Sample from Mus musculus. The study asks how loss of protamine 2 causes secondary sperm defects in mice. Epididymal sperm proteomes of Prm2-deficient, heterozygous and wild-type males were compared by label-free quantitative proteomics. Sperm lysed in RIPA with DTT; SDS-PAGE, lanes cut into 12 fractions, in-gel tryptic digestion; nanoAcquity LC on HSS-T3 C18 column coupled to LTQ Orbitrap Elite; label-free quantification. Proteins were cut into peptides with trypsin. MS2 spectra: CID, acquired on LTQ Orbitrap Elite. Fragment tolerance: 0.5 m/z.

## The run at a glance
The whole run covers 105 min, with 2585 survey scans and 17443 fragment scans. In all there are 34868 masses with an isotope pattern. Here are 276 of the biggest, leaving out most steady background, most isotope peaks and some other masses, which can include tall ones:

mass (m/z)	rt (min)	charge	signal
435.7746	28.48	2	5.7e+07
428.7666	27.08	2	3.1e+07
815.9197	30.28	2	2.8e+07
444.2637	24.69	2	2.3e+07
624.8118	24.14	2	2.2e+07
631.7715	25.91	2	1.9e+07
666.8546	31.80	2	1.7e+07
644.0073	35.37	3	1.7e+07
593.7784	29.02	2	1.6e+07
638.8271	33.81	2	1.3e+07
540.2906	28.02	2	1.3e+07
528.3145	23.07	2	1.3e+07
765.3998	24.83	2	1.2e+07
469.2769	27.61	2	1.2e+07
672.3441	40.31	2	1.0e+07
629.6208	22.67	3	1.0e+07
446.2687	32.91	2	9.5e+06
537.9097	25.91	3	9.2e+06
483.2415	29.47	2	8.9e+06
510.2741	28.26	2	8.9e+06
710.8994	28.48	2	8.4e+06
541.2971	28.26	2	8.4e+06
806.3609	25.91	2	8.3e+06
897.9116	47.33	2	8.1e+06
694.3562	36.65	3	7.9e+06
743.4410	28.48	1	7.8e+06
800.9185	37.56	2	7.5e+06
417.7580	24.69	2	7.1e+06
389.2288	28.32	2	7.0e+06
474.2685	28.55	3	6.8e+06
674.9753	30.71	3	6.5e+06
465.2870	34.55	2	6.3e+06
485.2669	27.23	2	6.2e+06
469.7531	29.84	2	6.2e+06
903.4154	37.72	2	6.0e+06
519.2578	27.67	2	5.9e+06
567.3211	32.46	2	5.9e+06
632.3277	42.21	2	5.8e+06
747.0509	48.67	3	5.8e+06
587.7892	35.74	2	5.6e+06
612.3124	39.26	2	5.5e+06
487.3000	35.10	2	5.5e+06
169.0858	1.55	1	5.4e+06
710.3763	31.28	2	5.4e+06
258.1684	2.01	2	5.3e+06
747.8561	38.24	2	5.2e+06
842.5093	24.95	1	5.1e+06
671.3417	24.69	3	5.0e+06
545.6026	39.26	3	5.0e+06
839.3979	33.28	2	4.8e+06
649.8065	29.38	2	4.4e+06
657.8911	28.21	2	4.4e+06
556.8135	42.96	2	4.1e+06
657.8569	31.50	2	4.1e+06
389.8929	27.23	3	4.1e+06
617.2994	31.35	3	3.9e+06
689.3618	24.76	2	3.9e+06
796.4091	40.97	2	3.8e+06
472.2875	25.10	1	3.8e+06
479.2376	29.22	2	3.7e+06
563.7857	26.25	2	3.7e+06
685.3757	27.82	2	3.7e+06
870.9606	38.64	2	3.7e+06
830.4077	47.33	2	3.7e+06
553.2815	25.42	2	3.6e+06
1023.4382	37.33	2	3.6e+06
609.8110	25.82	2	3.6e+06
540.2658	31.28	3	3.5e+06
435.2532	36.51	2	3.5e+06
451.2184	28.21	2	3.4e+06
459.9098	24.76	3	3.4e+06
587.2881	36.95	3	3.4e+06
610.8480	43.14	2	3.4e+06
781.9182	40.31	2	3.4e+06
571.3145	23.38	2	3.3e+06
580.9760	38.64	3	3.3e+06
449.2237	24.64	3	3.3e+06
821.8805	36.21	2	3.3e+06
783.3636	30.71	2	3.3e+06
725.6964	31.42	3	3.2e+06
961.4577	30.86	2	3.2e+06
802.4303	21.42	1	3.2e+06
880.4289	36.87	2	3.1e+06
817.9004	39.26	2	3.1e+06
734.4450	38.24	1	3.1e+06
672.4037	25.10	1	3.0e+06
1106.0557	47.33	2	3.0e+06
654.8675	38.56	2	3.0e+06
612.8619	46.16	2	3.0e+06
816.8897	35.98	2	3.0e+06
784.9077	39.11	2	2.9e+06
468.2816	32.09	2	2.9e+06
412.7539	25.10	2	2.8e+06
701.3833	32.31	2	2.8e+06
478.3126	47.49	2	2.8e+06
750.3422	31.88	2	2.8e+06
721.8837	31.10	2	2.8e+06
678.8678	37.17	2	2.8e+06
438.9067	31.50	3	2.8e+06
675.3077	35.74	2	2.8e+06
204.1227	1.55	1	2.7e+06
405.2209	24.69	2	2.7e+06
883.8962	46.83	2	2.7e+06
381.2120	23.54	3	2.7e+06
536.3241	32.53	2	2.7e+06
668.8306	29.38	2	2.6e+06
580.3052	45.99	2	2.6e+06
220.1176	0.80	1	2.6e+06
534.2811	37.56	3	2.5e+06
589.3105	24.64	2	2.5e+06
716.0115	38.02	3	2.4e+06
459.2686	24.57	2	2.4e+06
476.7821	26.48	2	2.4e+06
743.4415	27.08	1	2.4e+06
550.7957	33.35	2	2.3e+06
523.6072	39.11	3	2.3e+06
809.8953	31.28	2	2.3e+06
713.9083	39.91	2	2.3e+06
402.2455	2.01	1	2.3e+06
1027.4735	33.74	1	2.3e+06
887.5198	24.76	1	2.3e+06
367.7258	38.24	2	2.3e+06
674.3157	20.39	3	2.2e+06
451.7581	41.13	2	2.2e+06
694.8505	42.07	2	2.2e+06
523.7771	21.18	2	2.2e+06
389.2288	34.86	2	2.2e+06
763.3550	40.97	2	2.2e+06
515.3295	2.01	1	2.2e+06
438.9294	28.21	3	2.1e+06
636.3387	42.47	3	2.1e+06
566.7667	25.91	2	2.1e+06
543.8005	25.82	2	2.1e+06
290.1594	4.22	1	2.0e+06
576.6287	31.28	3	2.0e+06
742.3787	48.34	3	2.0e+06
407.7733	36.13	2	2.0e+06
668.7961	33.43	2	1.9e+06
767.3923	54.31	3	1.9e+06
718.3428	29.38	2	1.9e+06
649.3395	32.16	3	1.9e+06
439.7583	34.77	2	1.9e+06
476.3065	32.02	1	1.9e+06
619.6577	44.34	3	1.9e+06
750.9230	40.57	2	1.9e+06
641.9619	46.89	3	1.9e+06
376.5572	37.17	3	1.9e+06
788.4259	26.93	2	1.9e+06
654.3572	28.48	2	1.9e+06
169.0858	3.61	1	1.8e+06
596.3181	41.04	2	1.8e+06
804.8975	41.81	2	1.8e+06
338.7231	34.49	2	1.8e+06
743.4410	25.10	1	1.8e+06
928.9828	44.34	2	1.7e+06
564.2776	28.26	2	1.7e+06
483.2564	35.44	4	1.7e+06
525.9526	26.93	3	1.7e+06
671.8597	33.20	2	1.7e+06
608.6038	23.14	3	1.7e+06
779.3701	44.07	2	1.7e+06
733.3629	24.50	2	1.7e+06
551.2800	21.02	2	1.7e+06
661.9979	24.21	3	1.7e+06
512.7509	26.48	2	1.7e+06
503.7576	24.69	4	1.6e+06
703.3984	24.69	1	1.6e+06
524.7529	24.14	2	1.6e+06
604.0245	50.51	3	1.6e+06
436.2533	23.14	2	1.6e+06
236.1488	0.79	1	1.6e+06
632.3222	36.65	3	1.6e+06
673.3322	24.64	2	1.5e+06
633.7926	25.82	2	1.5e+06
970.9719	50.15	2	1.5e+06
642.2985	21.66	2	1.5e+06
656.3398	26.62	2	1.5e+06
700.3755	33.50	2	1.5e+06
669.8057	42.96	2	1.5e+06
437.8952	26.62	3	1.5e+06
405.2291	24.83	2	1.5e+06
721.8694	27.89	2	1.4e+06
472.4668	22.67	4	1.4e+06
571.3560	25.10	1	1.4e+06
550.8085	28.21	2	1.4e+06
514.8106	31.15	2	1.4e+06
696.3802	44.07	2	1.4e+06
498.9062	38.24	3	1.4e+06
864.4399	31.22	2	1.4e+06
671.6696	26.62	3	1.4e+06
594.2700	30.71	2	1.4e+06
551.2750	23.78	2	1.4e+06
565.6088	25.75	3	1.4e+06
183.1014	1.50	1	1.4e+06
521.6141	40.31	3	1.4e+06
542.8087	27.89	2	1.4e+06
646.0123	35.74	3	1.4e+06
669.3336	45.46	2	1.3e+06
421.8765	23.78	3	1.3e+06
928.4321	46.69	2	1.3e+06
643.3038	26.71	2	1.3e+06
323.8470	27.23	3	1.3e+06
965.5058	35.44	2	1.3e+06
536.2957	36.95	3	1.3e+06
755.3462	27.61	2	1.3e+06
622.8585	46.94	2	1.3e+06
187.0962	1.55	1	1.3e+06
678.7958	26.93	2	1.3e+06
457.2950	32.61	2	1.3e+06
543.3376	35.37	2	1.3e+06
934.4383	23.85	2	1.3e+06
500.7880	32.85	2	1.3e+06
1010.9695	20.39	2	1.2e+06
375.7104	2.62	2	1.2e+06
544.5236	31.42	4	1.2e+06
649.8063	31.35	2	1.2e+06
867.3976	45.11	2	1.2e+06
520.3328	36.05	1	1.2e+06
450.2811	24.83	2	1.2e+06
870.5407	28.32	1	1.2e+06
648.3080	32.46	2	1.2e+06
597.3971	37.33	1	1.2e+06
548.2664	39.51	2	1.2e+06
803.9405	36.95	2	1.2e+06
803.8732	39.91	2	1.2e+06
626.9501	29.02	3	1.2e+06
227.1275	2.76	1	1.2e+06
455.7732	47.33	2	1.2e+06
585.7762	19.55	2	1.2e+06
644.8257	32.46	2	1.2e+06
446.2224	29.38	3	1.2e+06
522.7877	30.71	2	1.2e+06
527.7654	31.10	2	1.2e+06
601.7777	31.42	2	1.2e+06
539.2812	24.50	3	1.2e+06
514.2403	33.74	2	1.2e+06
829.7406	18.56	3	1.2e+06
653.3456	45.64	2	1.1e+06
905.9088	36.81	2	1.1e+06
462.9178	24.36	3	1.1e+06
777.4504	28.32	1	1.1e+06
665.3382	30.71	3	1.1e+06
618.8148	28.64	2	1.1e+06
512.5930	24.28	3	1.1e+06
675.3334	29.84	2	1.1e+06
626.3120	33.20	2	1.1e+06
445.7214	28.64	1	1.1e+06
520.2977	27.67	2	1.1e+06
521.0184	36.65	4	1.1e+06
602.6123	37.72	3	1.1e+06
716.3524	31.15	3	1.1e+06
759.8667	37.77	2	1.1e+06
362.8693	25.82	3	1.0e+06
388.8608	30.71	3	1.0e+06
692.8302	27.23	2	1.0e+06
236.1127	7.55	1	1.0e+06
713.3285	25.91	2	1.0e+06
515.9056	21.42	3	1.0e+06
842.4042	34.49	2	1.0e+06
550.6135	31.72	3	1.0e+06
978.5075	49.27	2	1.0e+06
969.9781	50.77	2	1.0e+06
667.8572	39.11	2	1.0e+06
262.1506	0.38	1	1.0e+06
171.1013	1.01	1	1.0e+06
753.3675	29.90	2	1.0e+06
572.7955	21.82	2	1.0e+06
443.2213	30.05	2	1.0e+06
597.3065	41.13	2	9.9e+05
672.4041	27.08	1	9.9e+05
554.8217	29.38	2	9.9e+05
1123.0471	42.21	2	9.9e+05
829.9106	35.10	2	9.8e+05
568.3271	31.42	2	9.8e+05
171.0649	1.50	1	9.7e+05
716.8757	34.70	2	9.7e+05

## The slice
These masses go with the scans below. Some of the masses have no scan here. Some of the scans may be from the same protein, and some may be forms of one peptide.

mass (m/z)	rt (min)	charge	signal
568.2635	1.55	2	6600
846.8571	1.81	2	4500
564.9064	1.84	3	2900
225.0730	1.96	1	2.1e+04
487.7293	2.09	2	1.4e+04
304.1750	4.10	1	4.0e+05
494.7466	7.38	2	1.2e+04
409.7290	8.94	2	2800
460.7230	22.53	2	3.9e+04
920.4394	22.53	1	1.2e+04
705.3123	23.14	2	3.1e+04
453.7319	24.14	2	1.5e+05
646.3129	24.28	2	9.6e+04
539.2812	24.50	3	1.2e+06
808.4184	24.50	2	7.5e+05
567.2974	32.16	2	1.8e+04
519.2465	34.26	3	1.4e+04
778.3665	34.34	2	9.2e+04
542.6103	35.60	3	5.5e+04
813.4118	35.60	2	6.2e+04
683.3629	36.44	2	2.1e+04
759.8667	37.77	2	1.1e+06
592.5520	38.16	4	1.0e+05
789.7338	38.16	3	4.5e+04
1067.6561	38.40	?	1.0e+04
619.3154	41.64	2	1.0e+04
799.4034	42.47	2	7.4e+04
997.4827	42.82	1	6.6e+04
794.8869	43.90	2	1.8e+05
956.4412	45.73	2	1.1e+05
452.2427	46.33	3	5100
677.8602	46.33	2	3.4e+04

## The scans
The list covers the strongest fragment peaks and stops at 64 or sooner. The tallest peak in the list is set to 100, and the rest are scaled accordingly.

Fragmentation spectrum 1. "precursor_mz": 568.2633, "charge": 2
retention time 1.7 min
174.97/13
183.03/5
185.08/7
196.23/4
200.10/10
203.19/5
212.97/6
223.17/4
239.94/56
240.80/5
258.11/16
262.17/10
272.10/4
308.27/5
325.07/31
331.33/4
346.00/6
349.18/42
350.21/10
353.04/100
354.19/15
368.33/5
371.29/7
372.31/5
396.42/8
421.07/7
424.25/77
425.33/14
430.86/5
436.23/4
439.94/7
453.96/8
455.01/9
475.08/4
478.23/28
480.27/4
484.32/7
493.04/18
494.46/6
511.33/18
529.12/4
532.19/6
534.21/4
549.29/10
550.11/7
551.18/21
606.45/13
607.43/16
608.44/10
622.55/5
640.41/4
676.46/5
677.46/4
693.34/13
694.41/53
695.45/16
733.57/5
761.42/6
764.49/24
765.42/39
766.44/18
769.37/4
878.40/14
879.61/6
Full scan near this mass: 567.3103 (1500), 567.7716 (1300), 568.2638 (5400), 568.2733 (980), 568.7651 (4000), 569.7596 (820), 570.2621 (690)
Ions assigned: y2 262.17, y3 349.18, y4 478.23, y6 694.41, y7 765.42, y8 878.40, b2 258.11, b3 371.29, b4-H2O 424.25, b5-H2O 511.33, b7-H2O 769.37, y3 iso1 350.21, b4-H2O iso1 425.33, y6 iso1 695.45, y7 iso1 766.44
Assignment: EQIASEQ(+0.98)SSR - 0.98
Source protein: Saccharopine dehydrogenase-like oxidoreductase (Sccpdh, Q8R127)

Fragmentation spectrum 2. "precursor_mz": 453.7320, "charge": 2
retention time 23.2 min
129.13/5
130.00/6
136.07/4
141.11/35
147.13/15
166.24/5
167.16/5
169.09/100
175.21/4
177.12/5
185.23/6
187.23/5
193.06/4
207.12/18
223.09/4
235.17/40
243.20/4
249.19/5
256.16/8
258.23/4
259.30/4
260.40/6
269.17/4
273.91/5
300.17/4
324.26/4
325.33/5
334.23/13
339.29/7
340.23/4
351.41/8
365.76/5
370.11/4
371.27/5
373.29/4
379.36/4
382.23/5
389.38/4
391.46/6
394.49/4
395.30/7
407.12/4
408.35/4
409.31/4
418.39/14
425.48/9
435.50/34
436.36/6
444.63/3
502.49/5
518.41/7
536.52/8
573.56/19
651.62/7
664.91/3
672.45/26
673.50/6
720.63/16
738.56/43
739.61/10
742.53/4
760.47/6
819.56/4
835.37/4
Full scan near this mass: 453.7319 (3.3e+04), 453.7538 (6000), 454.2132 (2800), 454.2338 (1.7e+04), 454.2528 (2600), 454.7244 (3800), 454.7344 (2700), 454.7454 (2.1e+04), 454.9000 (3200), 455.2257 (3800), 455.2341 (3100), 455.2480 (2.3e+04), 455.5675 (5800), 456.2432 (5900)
Ions assigned: y1 147.13, y3 389.38, y4 536.52, y5 651.62, y6 738.56, y7++ 418.39, b2 169.09, b3 256.16, b7 760.47, y2-NH3 259.30, y6-H2O 720.63, b7-H2O 742.53, a2 141.11, y6 iso1 739.61
Assignment: APSDFLEK - 0.98
Source protein: Testis-specific serine/threonine-protein kinase 1 (Tssk1b, Q61241)

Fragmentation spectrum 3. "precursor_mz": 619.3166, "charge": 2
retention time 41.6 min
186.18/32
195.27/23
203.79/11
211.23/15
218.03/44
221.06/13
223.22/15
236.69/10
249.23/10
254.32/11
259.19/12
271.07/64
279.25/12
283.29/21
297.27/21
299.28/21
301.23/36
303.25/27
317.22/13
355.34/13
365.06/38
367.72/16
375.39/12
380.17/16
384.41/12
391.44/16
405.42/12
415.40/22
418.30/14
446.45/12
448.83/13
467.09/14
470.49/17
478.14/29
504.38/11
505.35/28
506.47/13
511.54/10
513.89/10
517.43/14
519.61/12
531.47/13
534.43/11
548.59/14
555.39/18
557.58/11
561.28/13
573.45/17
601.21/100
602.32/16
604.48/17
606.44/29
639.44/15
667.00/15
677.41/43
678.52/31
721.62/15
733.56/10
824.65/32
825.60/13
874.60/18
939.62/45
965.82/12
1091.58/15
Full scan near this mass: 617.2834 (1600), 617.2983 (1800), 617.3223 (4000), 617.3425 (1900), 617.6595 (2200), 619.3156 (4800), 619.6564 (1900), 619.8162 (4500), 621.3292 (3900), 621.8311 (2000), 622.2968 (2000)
Ions assigned: y2 218.03, y3 365.06, y5 606.44, y6 677.41, y7 824.65, y8 939.62, y8++ 470.49, b3 186.18, b4 299.28, b6 561.28, b11 1091.58, y7 iso1 825.60
Assignment: GGAIDFAQLM(+15.99)AK - 0.99
Source protein: Postacrosomal sheath WW domain-binding protein (Wbp2nl, Q9D529)

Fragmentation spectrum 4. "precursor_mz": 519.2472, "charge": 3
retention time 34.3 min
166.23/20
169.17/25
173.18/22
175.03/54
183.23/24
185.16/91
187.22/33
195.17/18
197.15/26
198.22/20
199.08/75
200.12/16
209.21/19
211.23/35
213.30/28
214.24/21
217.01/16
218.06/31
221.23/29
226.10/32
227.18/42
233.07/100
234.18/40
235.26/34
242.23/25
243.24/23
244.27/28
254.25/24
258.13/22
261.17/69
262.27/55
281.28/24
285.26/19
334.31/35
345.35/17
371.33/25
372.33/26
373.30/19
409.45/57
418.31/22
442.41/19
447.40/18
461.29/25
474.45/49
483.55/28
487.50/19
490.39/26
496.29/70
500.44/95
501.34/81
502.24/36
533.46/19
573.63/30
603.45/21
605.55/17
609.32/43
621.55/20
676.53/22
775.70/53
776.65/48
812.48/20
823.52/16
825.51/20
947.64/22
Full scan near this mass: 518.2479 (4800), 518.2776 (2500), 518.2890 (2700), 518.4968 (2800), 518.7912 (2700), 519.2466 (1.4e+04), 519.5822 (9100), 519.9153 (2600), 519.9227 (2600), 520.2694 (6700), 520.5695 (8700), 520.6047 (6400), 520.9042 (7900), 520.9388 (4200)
Ions assigned: y1 175.03, y4 496.29, y5 609.32, y7 825.51, b5 490.39, b6 603.45, b9 947.64, b9++ 474.45, b3-H2O 242.23, y3 or b8++ 409.45
Assignment: TSATEIQSELSSM(+15.99)R - 0.90
Source protein: Sperm acrosome membrane-associated protein 1 (Spaca1, Q9DA48)

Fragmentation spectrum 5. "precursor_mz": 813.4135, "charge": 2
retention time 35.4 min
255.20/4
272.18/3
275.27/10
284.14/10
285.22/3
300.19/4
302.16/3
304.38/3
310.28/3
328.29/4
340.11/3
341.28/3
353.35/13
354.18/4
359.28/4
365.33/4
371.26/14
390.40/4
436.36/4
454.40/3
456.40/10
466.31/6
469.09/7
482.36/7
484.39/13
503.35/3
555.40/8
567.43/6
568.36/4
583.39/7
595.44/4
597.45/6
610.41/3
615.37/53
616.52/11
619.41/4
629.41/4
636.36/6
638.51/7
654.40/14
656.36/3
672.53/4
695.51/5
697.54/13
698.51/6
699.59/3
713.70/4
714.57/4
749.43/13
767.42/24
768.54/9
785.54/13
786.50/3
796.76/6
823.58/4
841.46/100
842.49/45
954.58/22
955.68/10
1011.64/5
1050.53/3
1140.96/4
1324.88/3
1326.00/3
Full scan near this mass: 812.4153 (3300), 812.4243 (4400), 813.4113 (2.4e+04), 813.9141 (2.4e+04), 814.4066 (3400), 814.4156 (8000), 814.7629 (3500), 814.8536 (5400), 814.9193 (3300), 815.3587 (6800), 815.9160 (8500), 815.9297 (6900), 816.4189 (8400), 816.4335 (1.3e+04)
Ions assigned: y2 275.27, y3 390.40, y6 615.37, y8 841.46, y9 954.58, y12 1324.88, b3 302.16, b7 785.54, b9 1011.64, y6-H2O 597.45, b3-H2O 284.14, b6-H2O 654.40, b7-H2O 767.42, a4 371.26, y6 iso1 616.52, b7-H2O iso1 768.54, b7 iso1 786.50, y8 iso1 842.49, y9 iso1 955.68
Assignment: ATEPSWIPEPGADKK - 0.99
Source protein: Testis-specific serine/threonine-protein kinase 1 (Tssk1b, Q61241)

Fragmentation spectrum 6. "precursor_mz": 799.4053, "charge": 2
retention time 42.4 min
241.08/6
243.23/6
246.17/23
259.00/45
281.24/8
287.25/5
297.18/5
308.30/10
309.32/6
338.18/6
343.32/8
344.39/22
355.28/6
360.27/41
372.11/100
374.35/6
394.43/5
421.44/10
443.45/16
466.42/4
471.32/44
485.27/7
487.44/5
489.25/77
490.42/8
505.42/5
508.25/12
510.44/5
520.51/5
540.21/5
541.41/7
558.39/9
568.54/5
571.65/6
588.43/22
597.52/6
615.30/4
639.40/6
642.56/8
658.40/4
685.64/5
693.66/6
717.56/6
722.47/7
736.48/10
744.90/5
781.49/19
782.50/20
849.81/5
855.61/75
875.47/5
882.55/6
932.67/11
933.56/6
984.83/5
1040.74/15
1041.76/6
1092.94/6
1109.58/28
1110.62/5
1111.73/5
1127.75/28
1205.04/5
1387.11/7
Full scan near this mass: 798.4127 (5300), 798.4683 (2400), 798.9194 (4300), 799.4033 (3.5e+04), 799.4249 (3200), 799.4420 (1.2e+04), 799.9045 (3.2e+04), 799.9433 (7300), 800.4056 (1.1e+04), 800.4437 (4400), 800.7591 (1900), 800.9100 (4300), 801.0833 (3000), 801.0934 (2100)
Ions assigned: y2 246.17, y3 360.27, y4 489.25, y5 588.43, y8 855.61, y10 1040.74, y11 1127.75, b2 259.00, b3 372.11, b4 471.32, b5 558.39, b6 615.30, b11 1109.58, y3-NH3 343.32, y7-NH3 781.49, b2-H2O 241.08, b3-NH3 355.28, b5-H2O 540.21, b5-NH3 541.41, b6-H2O 597.52, b8-H2O 782.50, a3 344.39, a4 443.45, y4 iso1 490.42, y10 iso1 1041.76
Assignment: (-17.03)-QM(+15.99)LVSGQGPLVENAR - 0.99
Source protein: Haloacid dehalogenase-like hydrolase domain-containing 5 (Hdhd5, Q91WM2)

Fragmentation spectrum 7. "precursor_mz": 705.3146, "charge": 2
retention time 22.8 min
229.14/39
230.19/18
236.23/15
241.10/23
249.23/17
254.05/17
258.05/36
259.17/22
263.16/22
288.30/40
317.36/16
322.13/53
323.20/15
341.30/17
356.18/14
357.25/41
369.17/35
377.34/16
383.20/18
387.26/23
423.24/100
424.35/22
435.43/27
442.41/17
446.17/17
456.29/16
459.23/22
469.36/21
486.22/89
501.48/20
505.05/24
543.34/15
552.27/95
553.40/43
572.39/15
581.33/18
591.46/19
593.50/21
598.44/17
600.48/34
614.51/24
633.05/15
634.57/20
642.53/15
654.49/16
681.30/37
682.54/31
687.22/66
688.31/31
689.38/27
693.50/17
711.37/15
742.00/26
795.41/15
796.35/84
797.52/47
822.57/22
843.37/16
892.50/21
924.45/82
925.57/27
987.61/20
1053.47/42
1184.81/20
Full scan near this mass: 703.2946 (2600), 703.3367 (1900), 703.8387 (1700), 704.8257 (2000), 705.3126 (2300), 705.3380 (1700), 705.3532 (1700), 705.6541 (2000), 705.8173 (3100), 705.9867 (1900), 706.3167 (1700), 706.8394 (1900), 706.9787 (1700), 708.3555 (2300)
Ions assigned: y2 322.13, y3 423.24, y4 552.27, y5 681.30, y5++ 341.30, y6 796.35, y7 924.45, y8 1053.47, y9++ 591.46, b2 229.14, b3 357.25, b4 486.22, b6-H2O 711.37, y3 iso1 424.35, y4 iso1 553.40, y6 iso1 797.52, y7 iso1 925.57
Assignment: IDQEQDEETFR - 0.99
Source protein: Ankyrin and armadillo repeat-containing protein (Ankar, A2RT91)

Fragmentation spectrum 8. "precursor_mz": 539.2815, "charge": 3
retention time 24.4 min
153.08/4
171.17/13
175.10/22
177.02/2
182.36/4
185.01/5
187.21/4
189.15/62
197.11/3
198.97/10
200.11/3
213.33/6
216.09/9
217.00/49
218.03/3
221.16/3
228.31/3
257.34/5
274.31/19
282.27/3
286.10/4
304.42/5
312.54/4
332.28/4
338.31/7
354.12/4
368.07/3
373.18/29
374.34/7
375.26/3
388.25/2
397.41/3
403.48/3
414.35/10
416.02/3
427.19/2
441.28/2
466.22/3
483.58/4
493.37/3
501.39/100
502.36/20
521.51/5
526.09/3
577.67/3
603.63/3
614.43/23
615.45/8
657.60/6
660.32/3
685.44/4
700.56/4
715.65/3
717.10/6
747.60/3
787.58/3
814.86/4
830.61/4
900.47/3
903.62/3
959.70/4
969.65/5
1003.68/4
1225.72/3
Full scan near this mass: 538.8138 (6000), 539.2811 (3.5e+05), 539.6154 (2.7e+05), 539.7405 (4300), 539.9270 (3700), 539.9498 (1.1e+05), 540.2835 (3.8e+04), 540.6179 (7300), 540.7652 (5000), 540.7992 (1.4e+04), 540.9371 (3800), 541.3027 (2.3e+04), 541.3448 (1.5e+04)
Ions assigned: y1 175.10, y2 274.31, y3 373.18, y4 501.39, y5 614.43, y6 715.65, y7 830.61, y7++ 416.02, y8 959.70, y12++ 700.56, b2-H2O 198.97, b3-H2O 286.10, b4-H2O 414.35, a2 189.15, b2 or b4++ 217.00, y3 iso1 374.34, y4 iso1 502.36, y5 iso1 615.45
Assignment: SESKPQEDTLQVVR - 0.99
Source protein: Testis-specific serine/threonine-protein kinase 1 (Tssk1b, Q61241)

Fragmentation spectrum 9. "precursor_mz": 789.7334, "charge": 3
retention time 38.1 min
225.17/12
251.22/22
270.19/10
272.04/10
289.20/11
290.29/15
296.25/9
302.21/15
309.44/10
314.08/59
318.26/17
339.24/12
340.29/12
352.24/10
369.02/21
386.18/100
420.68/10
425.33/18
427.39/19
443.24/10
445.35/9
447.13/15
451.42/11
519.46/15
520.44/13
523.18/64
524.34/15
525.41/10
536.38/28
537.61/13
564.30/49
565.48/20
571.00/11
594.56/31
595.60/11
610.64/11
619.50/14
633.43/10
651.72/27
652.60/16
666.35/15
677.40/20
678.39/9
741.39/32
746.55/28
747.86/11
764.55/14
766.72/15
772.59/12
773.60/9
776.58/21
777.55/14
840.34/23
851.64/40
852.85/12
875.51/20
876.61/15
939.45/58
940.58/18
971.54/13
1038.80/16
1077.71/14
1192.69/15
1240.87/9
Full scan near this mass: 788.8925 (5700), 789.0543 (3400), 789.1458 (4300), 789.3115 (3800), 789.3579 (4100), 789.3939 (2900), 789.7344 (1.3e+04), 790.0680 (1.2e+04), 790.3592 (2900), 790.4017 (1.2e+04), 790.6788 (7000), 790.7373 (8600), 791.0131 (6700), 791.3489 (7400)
Ions assigned: y2 289.20, y3 386.18, y4 523.18, y5 594.56, y6 741.39, y7 840.34, y7++ 420.68, y8 939.45, b3 314.08, b4 427.39, b5 564.30, b8 851.64, b10 1077.71, b11 1192.69, b3-H2O 296.25, b6-H2O 633.43, b14++ or b7 764.55, y4 iso1 524.34, b5 iso1 565.48, y5 iso1 595.60, y8 iso1 940.58
Assignment: AELLHSLSPEDHVVVM(+15.99)AHPNR - 0.99
Source protein: Actin-like protein 9 (Actl9, Q8CG27)

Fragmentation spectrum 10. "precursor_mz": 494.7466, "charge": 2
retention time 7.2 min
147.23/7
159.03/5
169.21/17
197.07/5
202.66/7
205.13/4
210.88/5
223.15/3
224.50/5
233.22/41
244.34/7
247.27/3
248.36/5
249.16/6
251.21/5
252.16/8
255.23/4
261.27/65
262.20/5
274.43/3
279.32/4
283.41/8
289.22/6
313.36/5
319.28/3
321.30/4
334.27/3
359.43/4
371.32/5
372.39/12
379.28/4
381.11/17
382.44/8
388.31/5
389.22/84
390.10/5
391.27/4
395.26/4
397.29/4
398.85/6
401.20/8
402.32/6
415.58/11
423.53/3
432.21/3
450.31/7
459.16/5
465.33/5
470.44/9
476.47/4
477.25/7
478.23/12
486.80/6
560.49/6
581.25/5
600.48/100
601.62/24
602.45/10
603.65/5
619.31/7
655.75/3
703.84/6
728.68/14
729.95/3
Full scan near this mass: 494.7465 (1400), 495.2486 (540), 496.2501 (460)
Ions assigned: y2 289.22, y3 388.31, y4++ 252.16, y5 600.48, y6 728.68, b2 261.27, b3 389.22, b3-NH3 372.39, a2 233.22, b3 iso1 390.10, y5 iso1 601.62
Assignment: M(+15.99)LQPDVNR - 0.95
Source protein: Testis-specific serine/threonine-protein kinase 1 (Tssk1b, Q61241)

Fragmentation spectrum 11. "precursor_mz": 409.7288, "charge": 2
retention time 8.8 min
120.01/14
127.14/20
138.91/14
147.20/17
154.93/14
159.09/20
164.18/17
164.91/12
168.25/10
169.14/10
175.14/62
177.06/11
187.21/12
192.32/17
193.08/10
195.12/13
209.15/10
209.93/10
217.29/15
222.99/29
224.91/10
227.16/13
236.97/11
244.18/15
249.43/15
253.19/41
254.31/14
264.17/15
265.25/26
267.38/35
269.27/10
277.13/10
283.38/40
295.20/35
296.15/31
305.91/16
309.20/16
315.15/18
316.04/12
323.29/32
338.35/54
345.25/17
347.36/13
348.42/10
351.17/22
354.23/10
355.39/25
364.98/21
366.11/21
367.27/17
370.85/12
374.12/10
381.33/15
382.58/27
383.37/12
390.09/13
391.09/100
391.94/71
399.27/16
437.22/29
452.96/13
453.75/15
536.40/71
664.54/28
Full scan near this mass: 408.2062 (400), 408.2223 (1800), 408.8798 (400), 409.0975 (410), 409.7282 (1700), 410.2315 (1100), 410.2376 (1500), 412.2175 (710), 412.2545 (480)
Ions assigned: y1 175.14, y2 338.35, y3 437.22, y4 536.40, y5 664.54, b3 283.38, b3-H2O 265.25, a2 127.14
Assignment: GPQVVYR - 0.99
Source protein: Actin-like protein 9 (Actl9, Q8CG27)

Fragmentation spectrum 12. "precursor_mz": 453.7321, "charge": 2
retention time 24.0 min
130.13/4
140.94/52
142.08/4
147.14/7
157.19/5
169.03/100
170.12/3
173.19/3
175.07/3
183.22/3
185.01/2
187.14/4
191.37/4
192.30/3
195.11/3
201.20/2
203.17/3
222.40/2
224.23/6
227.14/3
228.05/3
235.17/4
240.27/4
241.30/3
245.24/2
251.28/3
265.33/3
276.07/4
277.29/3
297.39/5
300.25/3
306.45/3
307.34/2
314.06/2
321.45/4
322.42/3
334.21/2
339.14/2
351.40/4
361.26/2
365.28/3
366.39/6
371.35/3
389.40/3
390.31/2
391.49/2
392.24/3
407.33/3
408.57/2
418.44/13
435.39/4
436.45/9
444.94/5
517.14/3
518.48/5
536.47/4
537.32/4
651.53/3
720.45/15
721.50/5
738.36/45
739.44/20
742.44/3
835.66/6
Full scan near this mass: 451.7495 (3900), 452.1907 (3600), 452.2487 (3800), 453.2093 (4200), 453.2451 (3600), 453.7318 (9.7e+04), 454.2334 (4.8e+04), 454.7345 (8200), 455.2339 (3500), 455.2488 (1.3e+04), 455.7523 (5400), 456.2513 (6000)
The same precursor as scan 2. Shared peaks include that scan's b2, y1, y3, y4, y6 and y7++.
Ions assigned: y1 147.14, y2 276.07, y3 389.40, y4 536.47, y6 738.36, y7++ 418.44, b2 169.03, y1-NH3 130.13, y6-H2O 720.45, b7-H2O 742.44, a2 140.94, y6 iso1 739.44
Assignment: APSDFLEK - 0.99
Source protein: Testis-specific serine/threonine-protein kinase 1 (Tssk1b, Q61241)

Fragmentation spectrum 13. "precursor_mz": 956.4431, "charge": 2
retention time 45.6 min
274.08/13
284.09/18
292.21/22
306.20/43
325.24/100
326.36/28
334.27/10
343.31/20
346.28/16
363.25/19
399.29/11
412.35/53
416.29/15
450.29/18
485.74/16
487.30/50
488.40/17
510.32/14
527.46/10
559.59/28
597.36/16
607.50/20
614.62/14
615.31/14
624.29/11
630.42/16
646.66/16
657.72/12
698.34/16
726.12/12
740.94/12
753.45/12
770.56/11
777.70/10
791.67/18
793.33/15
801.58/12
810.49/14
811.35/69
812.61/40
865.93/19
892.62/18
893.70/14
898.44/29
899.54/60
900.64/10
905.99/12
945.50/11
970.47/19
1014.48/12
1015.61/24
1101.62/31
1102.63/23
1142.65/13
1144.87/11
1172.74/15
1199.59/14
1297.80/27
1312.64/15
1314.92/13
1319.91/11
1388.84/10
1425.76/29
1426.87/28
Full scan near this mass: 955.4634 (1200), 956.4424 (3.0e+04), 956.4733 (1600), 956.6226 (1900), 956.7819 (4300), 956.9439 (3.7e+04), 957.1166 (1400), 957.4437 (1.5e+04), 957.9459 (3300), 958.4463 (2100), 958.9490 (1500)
Ions assigned: y4 487.30, y5 615.31, y7 811.35, y8 898.44, y10 1142.65, b6 770.56, b7 899.54, b8 1014.48, b9 1101.62, b11 1297.80, b12 1425.76, y3-H2O 306.20, y5-H2O 597.36, b6-NH3 753.45, y4 iso1 488.40, b7 iso1 900.64, b9 iso1 1102.63, b12 iso1 1426.87
Assignment: YLHENLEDSPVQYAAY - 0.99
Source protein: Saccharopine dehydrogenase-like oxidoreductase (Sccpdh, Q8R127)

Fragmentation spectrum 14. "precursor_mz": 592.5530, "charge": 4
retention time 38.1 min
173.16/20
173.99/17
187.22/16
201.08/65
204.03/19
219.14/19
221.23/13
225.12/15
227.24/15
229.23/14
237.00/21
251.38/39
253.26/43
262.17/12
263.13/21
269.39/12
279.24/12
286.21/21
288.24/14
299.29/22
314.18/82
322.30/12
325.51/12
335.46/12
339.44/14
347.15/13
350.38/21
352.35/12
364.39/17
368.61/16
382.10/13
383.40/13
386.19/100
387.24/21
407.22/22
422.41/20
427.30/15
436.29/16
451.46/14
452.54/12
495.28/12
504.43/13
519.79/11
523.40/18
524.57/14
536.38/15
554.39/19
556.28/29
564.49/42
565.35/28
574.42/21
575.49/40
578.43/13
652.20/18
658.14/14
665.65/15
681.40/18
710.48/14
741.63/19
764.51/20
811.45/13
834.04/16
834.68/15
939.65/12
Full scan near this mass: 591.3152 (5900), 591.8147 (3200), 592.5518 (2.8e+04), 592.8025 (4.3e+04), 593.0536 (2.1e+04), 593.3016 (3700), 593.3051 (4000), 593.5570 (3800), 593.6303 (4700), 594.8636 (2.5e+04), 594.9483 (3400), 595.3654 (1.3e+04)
The same neutral mass as scan 9, at another charge and at about the same time. The peaks in common include scan 9's b3, b4, b5, y3, y4 and y8.
Ions assigned: y3 386.19, y4 523.40, y8 939.65, y12++ 710.48, b2 201.08, b3 314.18, b4 427.30, b5 564.49, b12++ 665.65, a2 173.16, a3 286.21, b7 or b14++ 764.51, y3 iso1 387.24
Assignment: AELLHSLSPEDHVVVM(+15.99)AHPNR - 0.99
Source protein: Actin-like protein 9 (Actl9, Q8CG27)

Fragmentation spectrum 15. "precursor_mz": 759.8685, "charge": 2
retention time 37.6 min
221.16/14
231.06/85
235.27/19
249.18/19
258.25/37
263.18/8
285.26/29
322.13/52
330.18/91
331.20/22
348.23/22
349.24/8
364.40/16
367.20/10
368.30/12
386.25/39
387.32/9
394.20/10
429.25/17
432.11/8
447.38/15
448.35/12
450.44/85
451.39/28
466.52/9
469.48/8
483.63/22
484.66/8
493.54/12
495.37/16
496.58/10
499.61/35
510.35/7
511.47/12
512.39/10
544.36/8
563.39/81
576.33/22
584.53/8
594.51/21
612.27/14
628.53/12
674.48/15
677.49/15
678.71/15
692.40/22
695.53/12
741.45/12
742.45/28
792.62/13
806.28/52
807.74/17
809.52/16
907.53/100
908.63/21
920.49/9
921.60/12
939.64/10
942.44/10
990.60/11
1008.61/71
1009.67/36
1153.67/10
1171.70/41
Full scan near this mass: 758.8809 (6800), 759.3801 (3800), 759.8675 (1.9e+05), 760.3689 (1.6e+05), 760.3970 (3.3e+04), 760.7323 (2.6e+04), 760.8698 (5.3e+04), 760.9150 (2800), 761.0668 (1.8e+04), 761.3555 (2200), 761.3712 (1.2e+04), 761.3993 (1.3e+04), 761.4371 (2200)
Ions assigned: y2 322.13, y3 450.44, y4 563.39, y5 692.40, y6 806.28, y7 907.53, y8 1008.61, y9 1171.70, b2 249.18, b3 348.23, b4 511.47, b5 612.27, b3-H2O 330.18, b7-H2O 809.52, a2 221.16, y3 iso1 451.39, y7 iso1 908.63, y8 iso1 1009.67
Assignment: FTVYTTNELQM(+15.99)R - 0.99
Source protein: Sperm acrosome membrane-associated protein 1 (Spaca1, Q9DA48)

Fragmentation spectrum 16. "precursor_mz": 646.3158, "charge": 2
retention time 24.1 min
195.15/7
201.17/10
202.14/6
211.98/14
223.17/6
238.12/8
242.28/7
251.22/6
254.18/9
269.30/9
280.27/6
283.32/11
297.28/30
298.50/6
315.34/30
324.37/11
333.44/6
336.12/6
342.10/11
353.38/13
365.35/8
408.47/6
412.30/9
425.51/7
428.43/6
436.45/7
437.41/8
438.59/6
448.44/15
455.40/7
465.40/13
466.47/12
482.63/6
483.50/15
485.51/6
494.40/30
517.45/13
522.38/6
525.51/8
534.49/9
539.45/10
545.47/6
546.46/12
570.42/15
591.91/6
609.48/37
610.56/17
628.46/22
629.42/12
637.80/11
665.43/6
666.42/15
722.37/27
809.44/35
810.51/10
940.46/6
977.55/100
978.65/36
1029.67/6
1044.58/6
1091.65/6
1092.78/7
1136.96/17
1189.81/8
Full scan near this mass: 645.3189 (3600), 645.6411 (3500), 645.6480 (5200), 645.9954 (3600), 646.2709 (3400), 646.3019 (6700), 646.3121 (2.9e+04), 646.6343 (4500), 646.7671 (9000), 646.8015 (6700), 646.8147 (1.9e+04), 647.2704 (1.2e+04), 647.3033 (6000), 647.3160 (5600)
Ions assigned: y3 365.35, y4 494.40, y5 609.48, y6 722.37, y7 809.44, y9 977.55, y10 1091.65, y10++ 546.46, b2 201.17, b3 315.34, b4 412.30, b5 483.50, b6 570.42, b3-H2O 297.28, b5-H2O 465.40, b7-H2O 665.43, b7-NH3 666.42, a5 455.40, y5 iso1 610.56, y7 iso1 810.51, y9 iso1 978.65
Assignment: ISNPASLDEM(+15.99)AK - 0.99
Source protein: Saccharopine dehydrogenase-like oxidoreductase (Sccpdh, Q8R127)

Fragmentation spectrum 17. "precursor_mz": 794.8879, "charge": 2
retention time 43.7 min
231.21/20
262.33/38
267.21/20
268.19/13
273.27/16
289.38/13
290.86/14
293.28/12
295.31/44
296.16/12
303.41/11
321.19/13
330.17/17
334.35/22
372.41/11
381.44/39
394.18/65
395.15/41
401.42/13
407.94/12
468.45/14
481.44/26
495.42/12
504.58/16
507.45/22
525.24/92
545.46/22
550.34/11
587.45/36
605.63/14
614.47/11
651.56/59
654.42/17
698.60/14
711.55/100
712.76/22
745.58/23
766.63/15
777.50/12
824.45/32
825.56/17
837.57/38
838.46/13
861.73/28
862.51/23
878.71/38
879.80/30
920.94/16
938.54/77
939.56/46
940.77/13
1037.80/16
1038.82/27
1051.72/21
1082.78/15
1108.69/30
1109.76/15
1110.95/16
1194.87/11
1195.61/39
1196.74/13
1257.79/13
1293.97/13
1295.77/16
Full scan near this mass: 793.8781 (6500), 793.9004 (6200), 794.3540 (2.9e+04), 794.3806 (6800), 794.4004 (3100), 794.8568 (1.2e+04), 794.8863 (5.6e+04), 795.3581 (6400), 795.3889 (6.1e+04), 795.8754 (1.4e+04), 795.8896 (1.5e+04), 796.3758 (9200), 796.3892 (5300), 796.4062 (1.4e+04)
Ions assigned: y3 381.44, y4 468.45, y5 525.24, y6 654.42, y7 711.55, y8 824.45, y9 938.54, y10 1051.72, y11 1108.69, y14++ 766.63, b3 334.35, b4 481.44, b6 651.56, b8 878.71, y5-H2O 507.45, b8-NH3 861.73, y8 iso1 825.56, y9 iso1 939.56, y11 iso1 1109.76
Assignment: GYIM(+15.99)GINLGEGSYAK - 0.99
Source protein: Testis-specific serine/threonine-protein kinase 1 (Tssk1b, Q61241)

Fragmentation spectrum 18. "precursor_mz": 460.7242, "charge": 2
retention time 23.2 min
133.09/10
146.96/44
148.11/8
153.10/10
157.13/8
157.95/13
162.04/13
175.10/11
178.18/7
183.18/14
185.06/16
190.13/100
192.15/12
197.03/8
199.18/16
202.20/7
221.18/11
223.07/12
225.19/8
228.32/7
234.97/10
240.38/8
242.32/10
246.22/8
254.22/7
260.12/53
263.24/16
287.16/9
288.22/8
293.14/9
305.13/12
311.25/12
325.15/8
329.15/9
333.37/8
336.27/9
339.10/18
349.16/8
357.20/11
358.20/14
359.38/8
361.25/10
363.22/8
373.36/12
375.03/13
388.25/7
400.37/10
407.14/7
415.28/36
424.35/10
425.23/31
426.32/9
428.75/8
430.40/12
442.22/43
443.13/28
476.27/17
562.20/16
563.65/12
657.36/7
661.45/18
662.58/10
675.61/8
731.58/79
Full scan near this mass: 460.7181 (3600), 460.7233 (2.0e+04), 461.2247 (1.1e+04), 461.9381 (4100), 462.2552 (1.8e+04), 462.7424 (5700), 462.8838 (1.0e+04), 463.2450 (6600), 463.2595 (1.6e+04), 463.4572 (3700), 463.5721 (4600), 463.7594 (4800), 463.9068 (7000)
Ions assigned: y1 146.96, y2 260.12, y4 430.40, y7 731.58, b1 190.13, b2 305.13, b5 562.20, b6 661.45, b2-H2O 287.16, a1 162.04, b6 iso1 662.58
Assignment: (+42.01)-M(+15.99)DDAAVLK - 0.95
Source protein: Testis-specific serine/threonine-protein kinase 1 (Tssk1b, Q61241)

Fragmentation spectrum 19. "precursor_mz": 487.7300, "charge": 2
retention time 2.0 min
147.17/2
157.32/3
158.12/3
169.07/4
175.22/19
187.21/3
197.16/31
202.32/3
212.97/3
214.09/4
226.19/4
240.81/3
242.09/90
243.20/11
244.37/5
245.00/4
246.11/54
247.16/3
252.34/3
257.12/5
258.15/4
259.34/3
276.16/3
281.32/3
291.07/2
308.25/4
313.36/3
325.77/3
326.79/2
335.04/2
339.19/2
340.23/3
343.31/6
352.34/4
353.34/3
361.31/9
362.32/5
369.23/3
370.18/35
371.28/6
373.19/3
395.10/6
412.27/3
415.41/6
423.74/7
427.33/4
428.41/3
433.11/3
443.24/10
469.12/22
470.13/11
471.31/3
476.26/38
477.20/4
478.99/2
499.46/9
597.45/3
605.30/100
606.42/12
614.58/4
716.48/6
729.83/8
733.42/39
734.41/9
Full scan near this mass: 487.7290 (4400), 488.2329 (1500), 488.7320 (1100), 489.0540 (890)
Ions assigned: y1 175.22, y2 246.11, y3 361.31, y4 476.26, y5 605.30, y6 733.42, b3 242.09, b4 370.18, b5 499.46, b4-H2O 352.34, b4 iso1 371.28, y4 iso1 477.20, y5 iso1 606.42, y6 iso1 734.41
Assignment: GALQEDDAR - 0.99
Source protein: Testis-specific serine/threonine-protein kinase 1 (Tssk1b, Q61241)

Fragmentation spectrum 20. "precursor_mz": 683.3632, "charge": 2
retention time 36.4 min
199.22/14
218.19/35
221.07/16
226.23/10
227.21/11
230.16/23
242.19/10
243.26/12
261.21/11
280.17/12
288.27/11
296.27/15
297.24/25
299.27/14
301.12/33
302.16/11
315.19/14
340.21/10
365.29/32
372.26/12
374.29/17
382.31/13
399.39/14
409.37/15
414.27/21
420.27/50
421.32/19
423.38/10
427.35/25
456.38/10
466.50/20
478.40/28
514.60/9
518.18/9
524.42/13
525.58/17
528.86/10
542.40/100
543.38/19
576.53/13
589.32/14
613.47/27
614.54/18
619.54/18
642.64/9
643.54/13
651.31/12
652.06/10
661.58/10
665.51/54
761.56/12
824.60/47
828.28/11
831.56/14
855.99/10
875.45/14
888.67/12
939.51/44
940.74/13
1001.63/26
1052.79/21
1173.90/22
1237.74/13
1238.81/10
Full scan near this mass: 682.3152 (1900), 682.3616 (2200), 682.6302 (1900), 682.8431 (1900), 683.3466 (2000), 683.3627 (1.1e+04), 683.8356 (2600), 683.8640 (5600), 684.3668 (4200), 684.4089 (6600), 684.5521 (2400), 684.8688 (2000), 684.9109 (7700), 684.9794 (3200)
Against scan 3, the neutral mass is about 128.09 Da heavier. Recurring here: that scan's y2, y3, y7 and y8. Shifted by that mass: scan 3's b4 to 427.35 (b5 here).
Ions assigned: y2 218.19, y3 365.29, y4 478.40, y7 824.60, y8 939.51, y12 1237.74, y12++ 619.54, b3 243.26, b5 427.35, b6 542.40, b9 888.67, b10 1001.63, b3-NH3 226.23, b4-H2O 296.27, b4-NH3 297.24, b5-H2O 409.37, b6-H2O 524.42, a5 399.39, b6 iso1 543.38, y12 iso1 1238.81
Assignment: KGGAIDFAQLM(+15.99)AK - 0.99
Source protein: Postacrosomal sheath WW domain-binding protein (Wbp2nl, Q9D529)

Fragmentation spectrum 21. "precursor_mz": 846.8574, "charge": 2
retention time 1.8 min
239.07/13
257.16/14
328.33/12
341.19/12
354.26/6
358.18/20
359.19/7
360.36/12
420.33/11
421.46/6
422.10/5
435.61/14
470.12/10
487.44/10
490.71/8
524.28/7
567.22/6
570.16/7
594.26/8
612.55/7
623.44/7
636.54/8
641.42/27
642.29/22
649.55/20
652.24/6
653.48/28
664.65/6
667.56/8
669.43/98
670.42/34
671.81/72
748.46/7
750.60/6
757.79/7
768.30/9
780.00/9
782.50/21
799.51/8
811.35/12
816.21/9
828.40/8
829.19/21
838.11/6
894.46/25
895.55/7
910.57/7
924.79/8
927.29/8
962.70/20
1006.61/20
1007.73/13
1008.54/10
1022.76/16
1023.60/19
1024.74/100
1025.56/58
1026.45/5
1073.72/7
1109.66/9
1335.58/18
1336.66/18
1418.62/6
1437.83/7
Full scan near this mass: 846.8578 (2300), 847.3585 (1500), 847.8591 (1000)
Ions assigned: y2 257.16, y3 358.18, y4 487.44, y7 799.51, y9 1024.74, b6 669.43, b8 894.46, b9 1022.76, b12 1335.58, y2-H2O 239.07, y6-H2O 653.48, y7-NH3 782.50, y8-NH3 910.57, y9-H2O 1006.61, b3-H2O 328.33, b7-H2O 748.46, b13-H2O 1418.62, a6 641.42, prec-H2O++ 838.11, b6 iso1 670.42, b8 iso1 895.55, y9-H2O iso1 1007.73, y9 iso1 1025.56, b12 iso1 1336.66
Assignment: DTEEGHPQQPSETHT - 0.99
Source protein: Testis-specific serine/threonine-protein kinase 1 (Tssk1b, Q61241)

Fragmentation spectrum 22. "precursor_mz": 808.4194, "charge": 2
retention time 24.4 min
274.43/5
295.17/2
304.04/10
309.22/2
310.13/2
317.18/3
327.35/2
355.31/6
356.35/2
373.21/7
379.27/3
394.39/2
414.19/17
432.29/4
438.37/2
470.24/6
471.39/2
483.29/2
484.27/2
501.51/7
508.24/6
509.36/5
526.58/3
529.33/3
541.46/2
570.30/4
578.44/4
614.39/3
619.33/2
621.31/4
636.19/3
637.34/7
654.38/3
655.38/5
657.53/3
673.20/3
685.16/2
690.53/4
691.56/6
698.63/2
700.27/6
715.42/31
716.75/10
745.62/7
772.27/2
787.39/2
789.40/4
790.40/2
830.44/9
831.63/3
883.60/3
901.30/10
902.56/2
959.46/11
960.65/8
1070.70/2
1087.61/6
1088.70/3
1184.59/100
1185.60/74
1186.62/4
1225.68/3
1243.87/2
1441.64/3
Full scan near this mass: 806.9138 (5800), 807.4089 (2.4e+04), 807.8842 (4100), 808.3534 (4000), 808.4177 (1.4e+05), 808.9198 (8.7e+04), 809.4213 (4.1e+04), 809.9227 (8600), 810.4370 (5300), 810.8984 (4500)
Same neutral mass as scan 8, in a different charge state and at about the same time. Shared peaks include scan 8's y3, y5, y6, y7 and y8.
Ions assigned: y3 373.21, y5 614.39, y6 715.42, y7 830.44, y8 959.46, y9 1087.61, y10 1184.59, b3 304.04, b4 432.29, b5 529.33, b8 901.30, b13 1441.64, y3-H2O 355.31, y4-H2O 483.29, b4-H2O 414.19, b11-H2O 1225.68, y3-H2O iso1 356.35, y7 iso1 831.63, y8 iso1 960.65, y9 iso1 1088.70, y10 iso1 1185.60
Assignment: SESKPQEDTLQVVR - 0.99
Source protein: Testis-specific serine/threonine-protein kinase 1 (Tssk1b, Q61241)

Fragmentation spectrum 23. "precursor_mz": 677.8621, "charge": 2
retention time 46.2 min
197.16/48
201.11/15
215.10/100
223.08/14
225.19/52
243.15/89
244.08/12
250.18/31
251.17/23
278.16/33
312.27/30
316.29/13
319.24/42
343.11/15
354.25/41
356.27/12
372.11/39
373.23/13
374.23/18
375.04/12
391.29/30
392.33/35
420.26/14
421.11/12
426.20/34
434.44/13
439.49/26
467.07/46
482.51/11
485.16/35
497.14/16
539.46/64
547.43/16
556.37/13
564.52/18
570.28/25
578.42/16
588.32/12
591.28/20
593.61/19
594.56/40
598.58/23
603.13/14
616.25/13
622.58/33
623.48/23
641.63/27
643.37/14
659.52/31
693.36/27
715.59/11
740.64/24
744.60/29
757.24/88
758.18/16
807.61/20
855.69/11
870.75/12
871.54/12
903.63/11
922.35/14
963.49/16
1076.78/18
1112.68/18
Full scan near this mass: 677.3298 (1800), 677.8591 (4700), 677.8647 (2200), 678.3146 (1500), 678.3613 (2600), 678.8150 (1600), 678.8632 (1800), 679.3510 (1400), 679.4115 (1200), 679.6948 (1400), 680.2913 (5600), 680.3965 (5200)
Ions assigned: y2 312.27, y3 426.20, y4 539.46, y6 757.24, y9 1112.68, b2 243.15, b3 372.11, b4 485.16, b2-H2O 225.19, b3-H2O 354.25, a2 215.10, b3 iso1 373.23, y6 iso1 758.18
Assignment: EIEILAM(+15.99)LNHR - 0.99
Source protein: Testis-specific serine/threonine-protein kinase 1 (Tssk1b, Q61241)

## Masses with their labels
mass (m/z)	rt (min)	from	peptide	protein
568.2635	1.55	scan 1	EQIASEQ(+0.98)SSR	Sccpdh
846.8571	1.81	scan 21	DTEEGHPQQPSETHT	Tssk1b
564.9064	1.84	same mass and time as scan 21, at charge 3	DTEEGHPQQPSETHT	Tssk1b
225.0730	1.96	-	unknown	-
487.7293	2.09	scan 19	GALQEDDAR	Tssk1b
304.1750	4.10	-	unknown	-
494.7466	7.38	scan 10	M(+15.99)LQPDVNR	Tssk1b
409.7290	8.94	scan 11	GPQVVYR	Actl9
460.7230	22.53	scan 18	(+42.01)-M(+15.99)DDAAVLK	Tssk1b
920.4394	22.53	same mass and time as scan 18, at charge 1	(+42.01)-M(+15.99)DDAAVLK	Tssk1b
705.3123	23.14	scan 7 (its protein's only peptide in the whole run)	IDQEQDEETFR	Ankar (rests on one peptide)
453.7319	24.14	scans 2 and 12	APSDFLEK	Tssk1b
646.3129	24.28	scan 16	ISNPASLDEM(+15.99)AK	Sccpdh
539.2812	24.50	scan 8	SESKPQEDTLQVVR	Tssk1b
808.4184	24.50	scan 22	SESKPQEDTLQVVR	Tssk1b
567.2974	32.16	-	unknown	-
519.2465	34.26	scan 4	TSATEIQSELSSM(+15.99)R	Spaca1
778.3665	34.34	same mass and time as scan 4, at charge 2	TSATEIQSELSSM(+15.99)R	Spaca1
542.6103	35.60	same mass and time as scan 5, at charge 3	ATEPSWIPEPGADKK	Tssk1b
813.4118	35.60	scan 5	ATEPSWIPEPGADKK	Tssk1b
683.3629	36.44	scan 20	KGGAIDFAQLM(+15.99)AK	Wbp2nl
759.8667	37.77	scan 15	FTVYTTNELQM(+15.99)R	Spaca1
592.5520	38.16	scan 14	AELLHSLSPEDHVVVM(+15.99)AHPNR	Actl9
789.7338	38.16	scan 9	AELLHSLSPEDHVVVM(+15.99)AHPNR	Actl9
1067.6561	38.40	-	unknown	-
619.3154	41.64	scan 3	GGAIDFAQLM(+15.99)AK	Wbp2nl
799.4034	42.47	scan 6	(-17.03)-QM(+15.99)LVSGQGPLVENAR	Hdhd5
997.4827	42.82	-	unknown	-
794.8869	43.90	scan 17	GYIM(+15.99)GINLGEGSYAK	Tssk1b
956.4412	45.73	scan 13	YLHENLEDSPVQYAAY	Sccpdh
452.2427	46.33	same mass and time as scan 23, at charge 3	EIEILAM(+15.99)LNHR	Tssk1b
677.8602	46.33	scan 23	EIEILAM(+15.99)LNHR	Tssk1b

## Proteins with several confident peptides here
- Scans 1, 13 and 16: 3 peptides of Saccharopine dehydrogenase-like oxidoreductase (Sccpdh, Q8R127). These scans cover residues 30-39, 79-90 and 262-277 of its 429 residues.
- Scans 2, 5, 8, 10, 12, 17, 18, 19, 21, 22 and 23: 9 peptides of Testis-specific serine/threonine-protein kinase 1 (Tssk1b, Q61241). These scans cover residues 1-8, 11-25, 48-55, 60-70, 106-114, 252-259, 293-307, 324-337 and 351-365 of its 365 residues.
- Scans 3 and 20: 2 peptides of Postacrosomal sheath WW domain-binding protein (Wbp2nl, Q9D529). These scans cover residues 119-131 of its 359 residues.
- Scans 4 and 15: 2 peptides of Sperm acrosome membrane-associated protein 1 (Spaca1, Q9DA48). These scans cover residues 207-218 and 265-278 of its 305 residues.
- Scans 9, 11 and 14: 2 peptides of Actin-like protein 9 (Actl9, Q8CG27). These scans cover residues 355-375 and 406-412 of its 415 residues.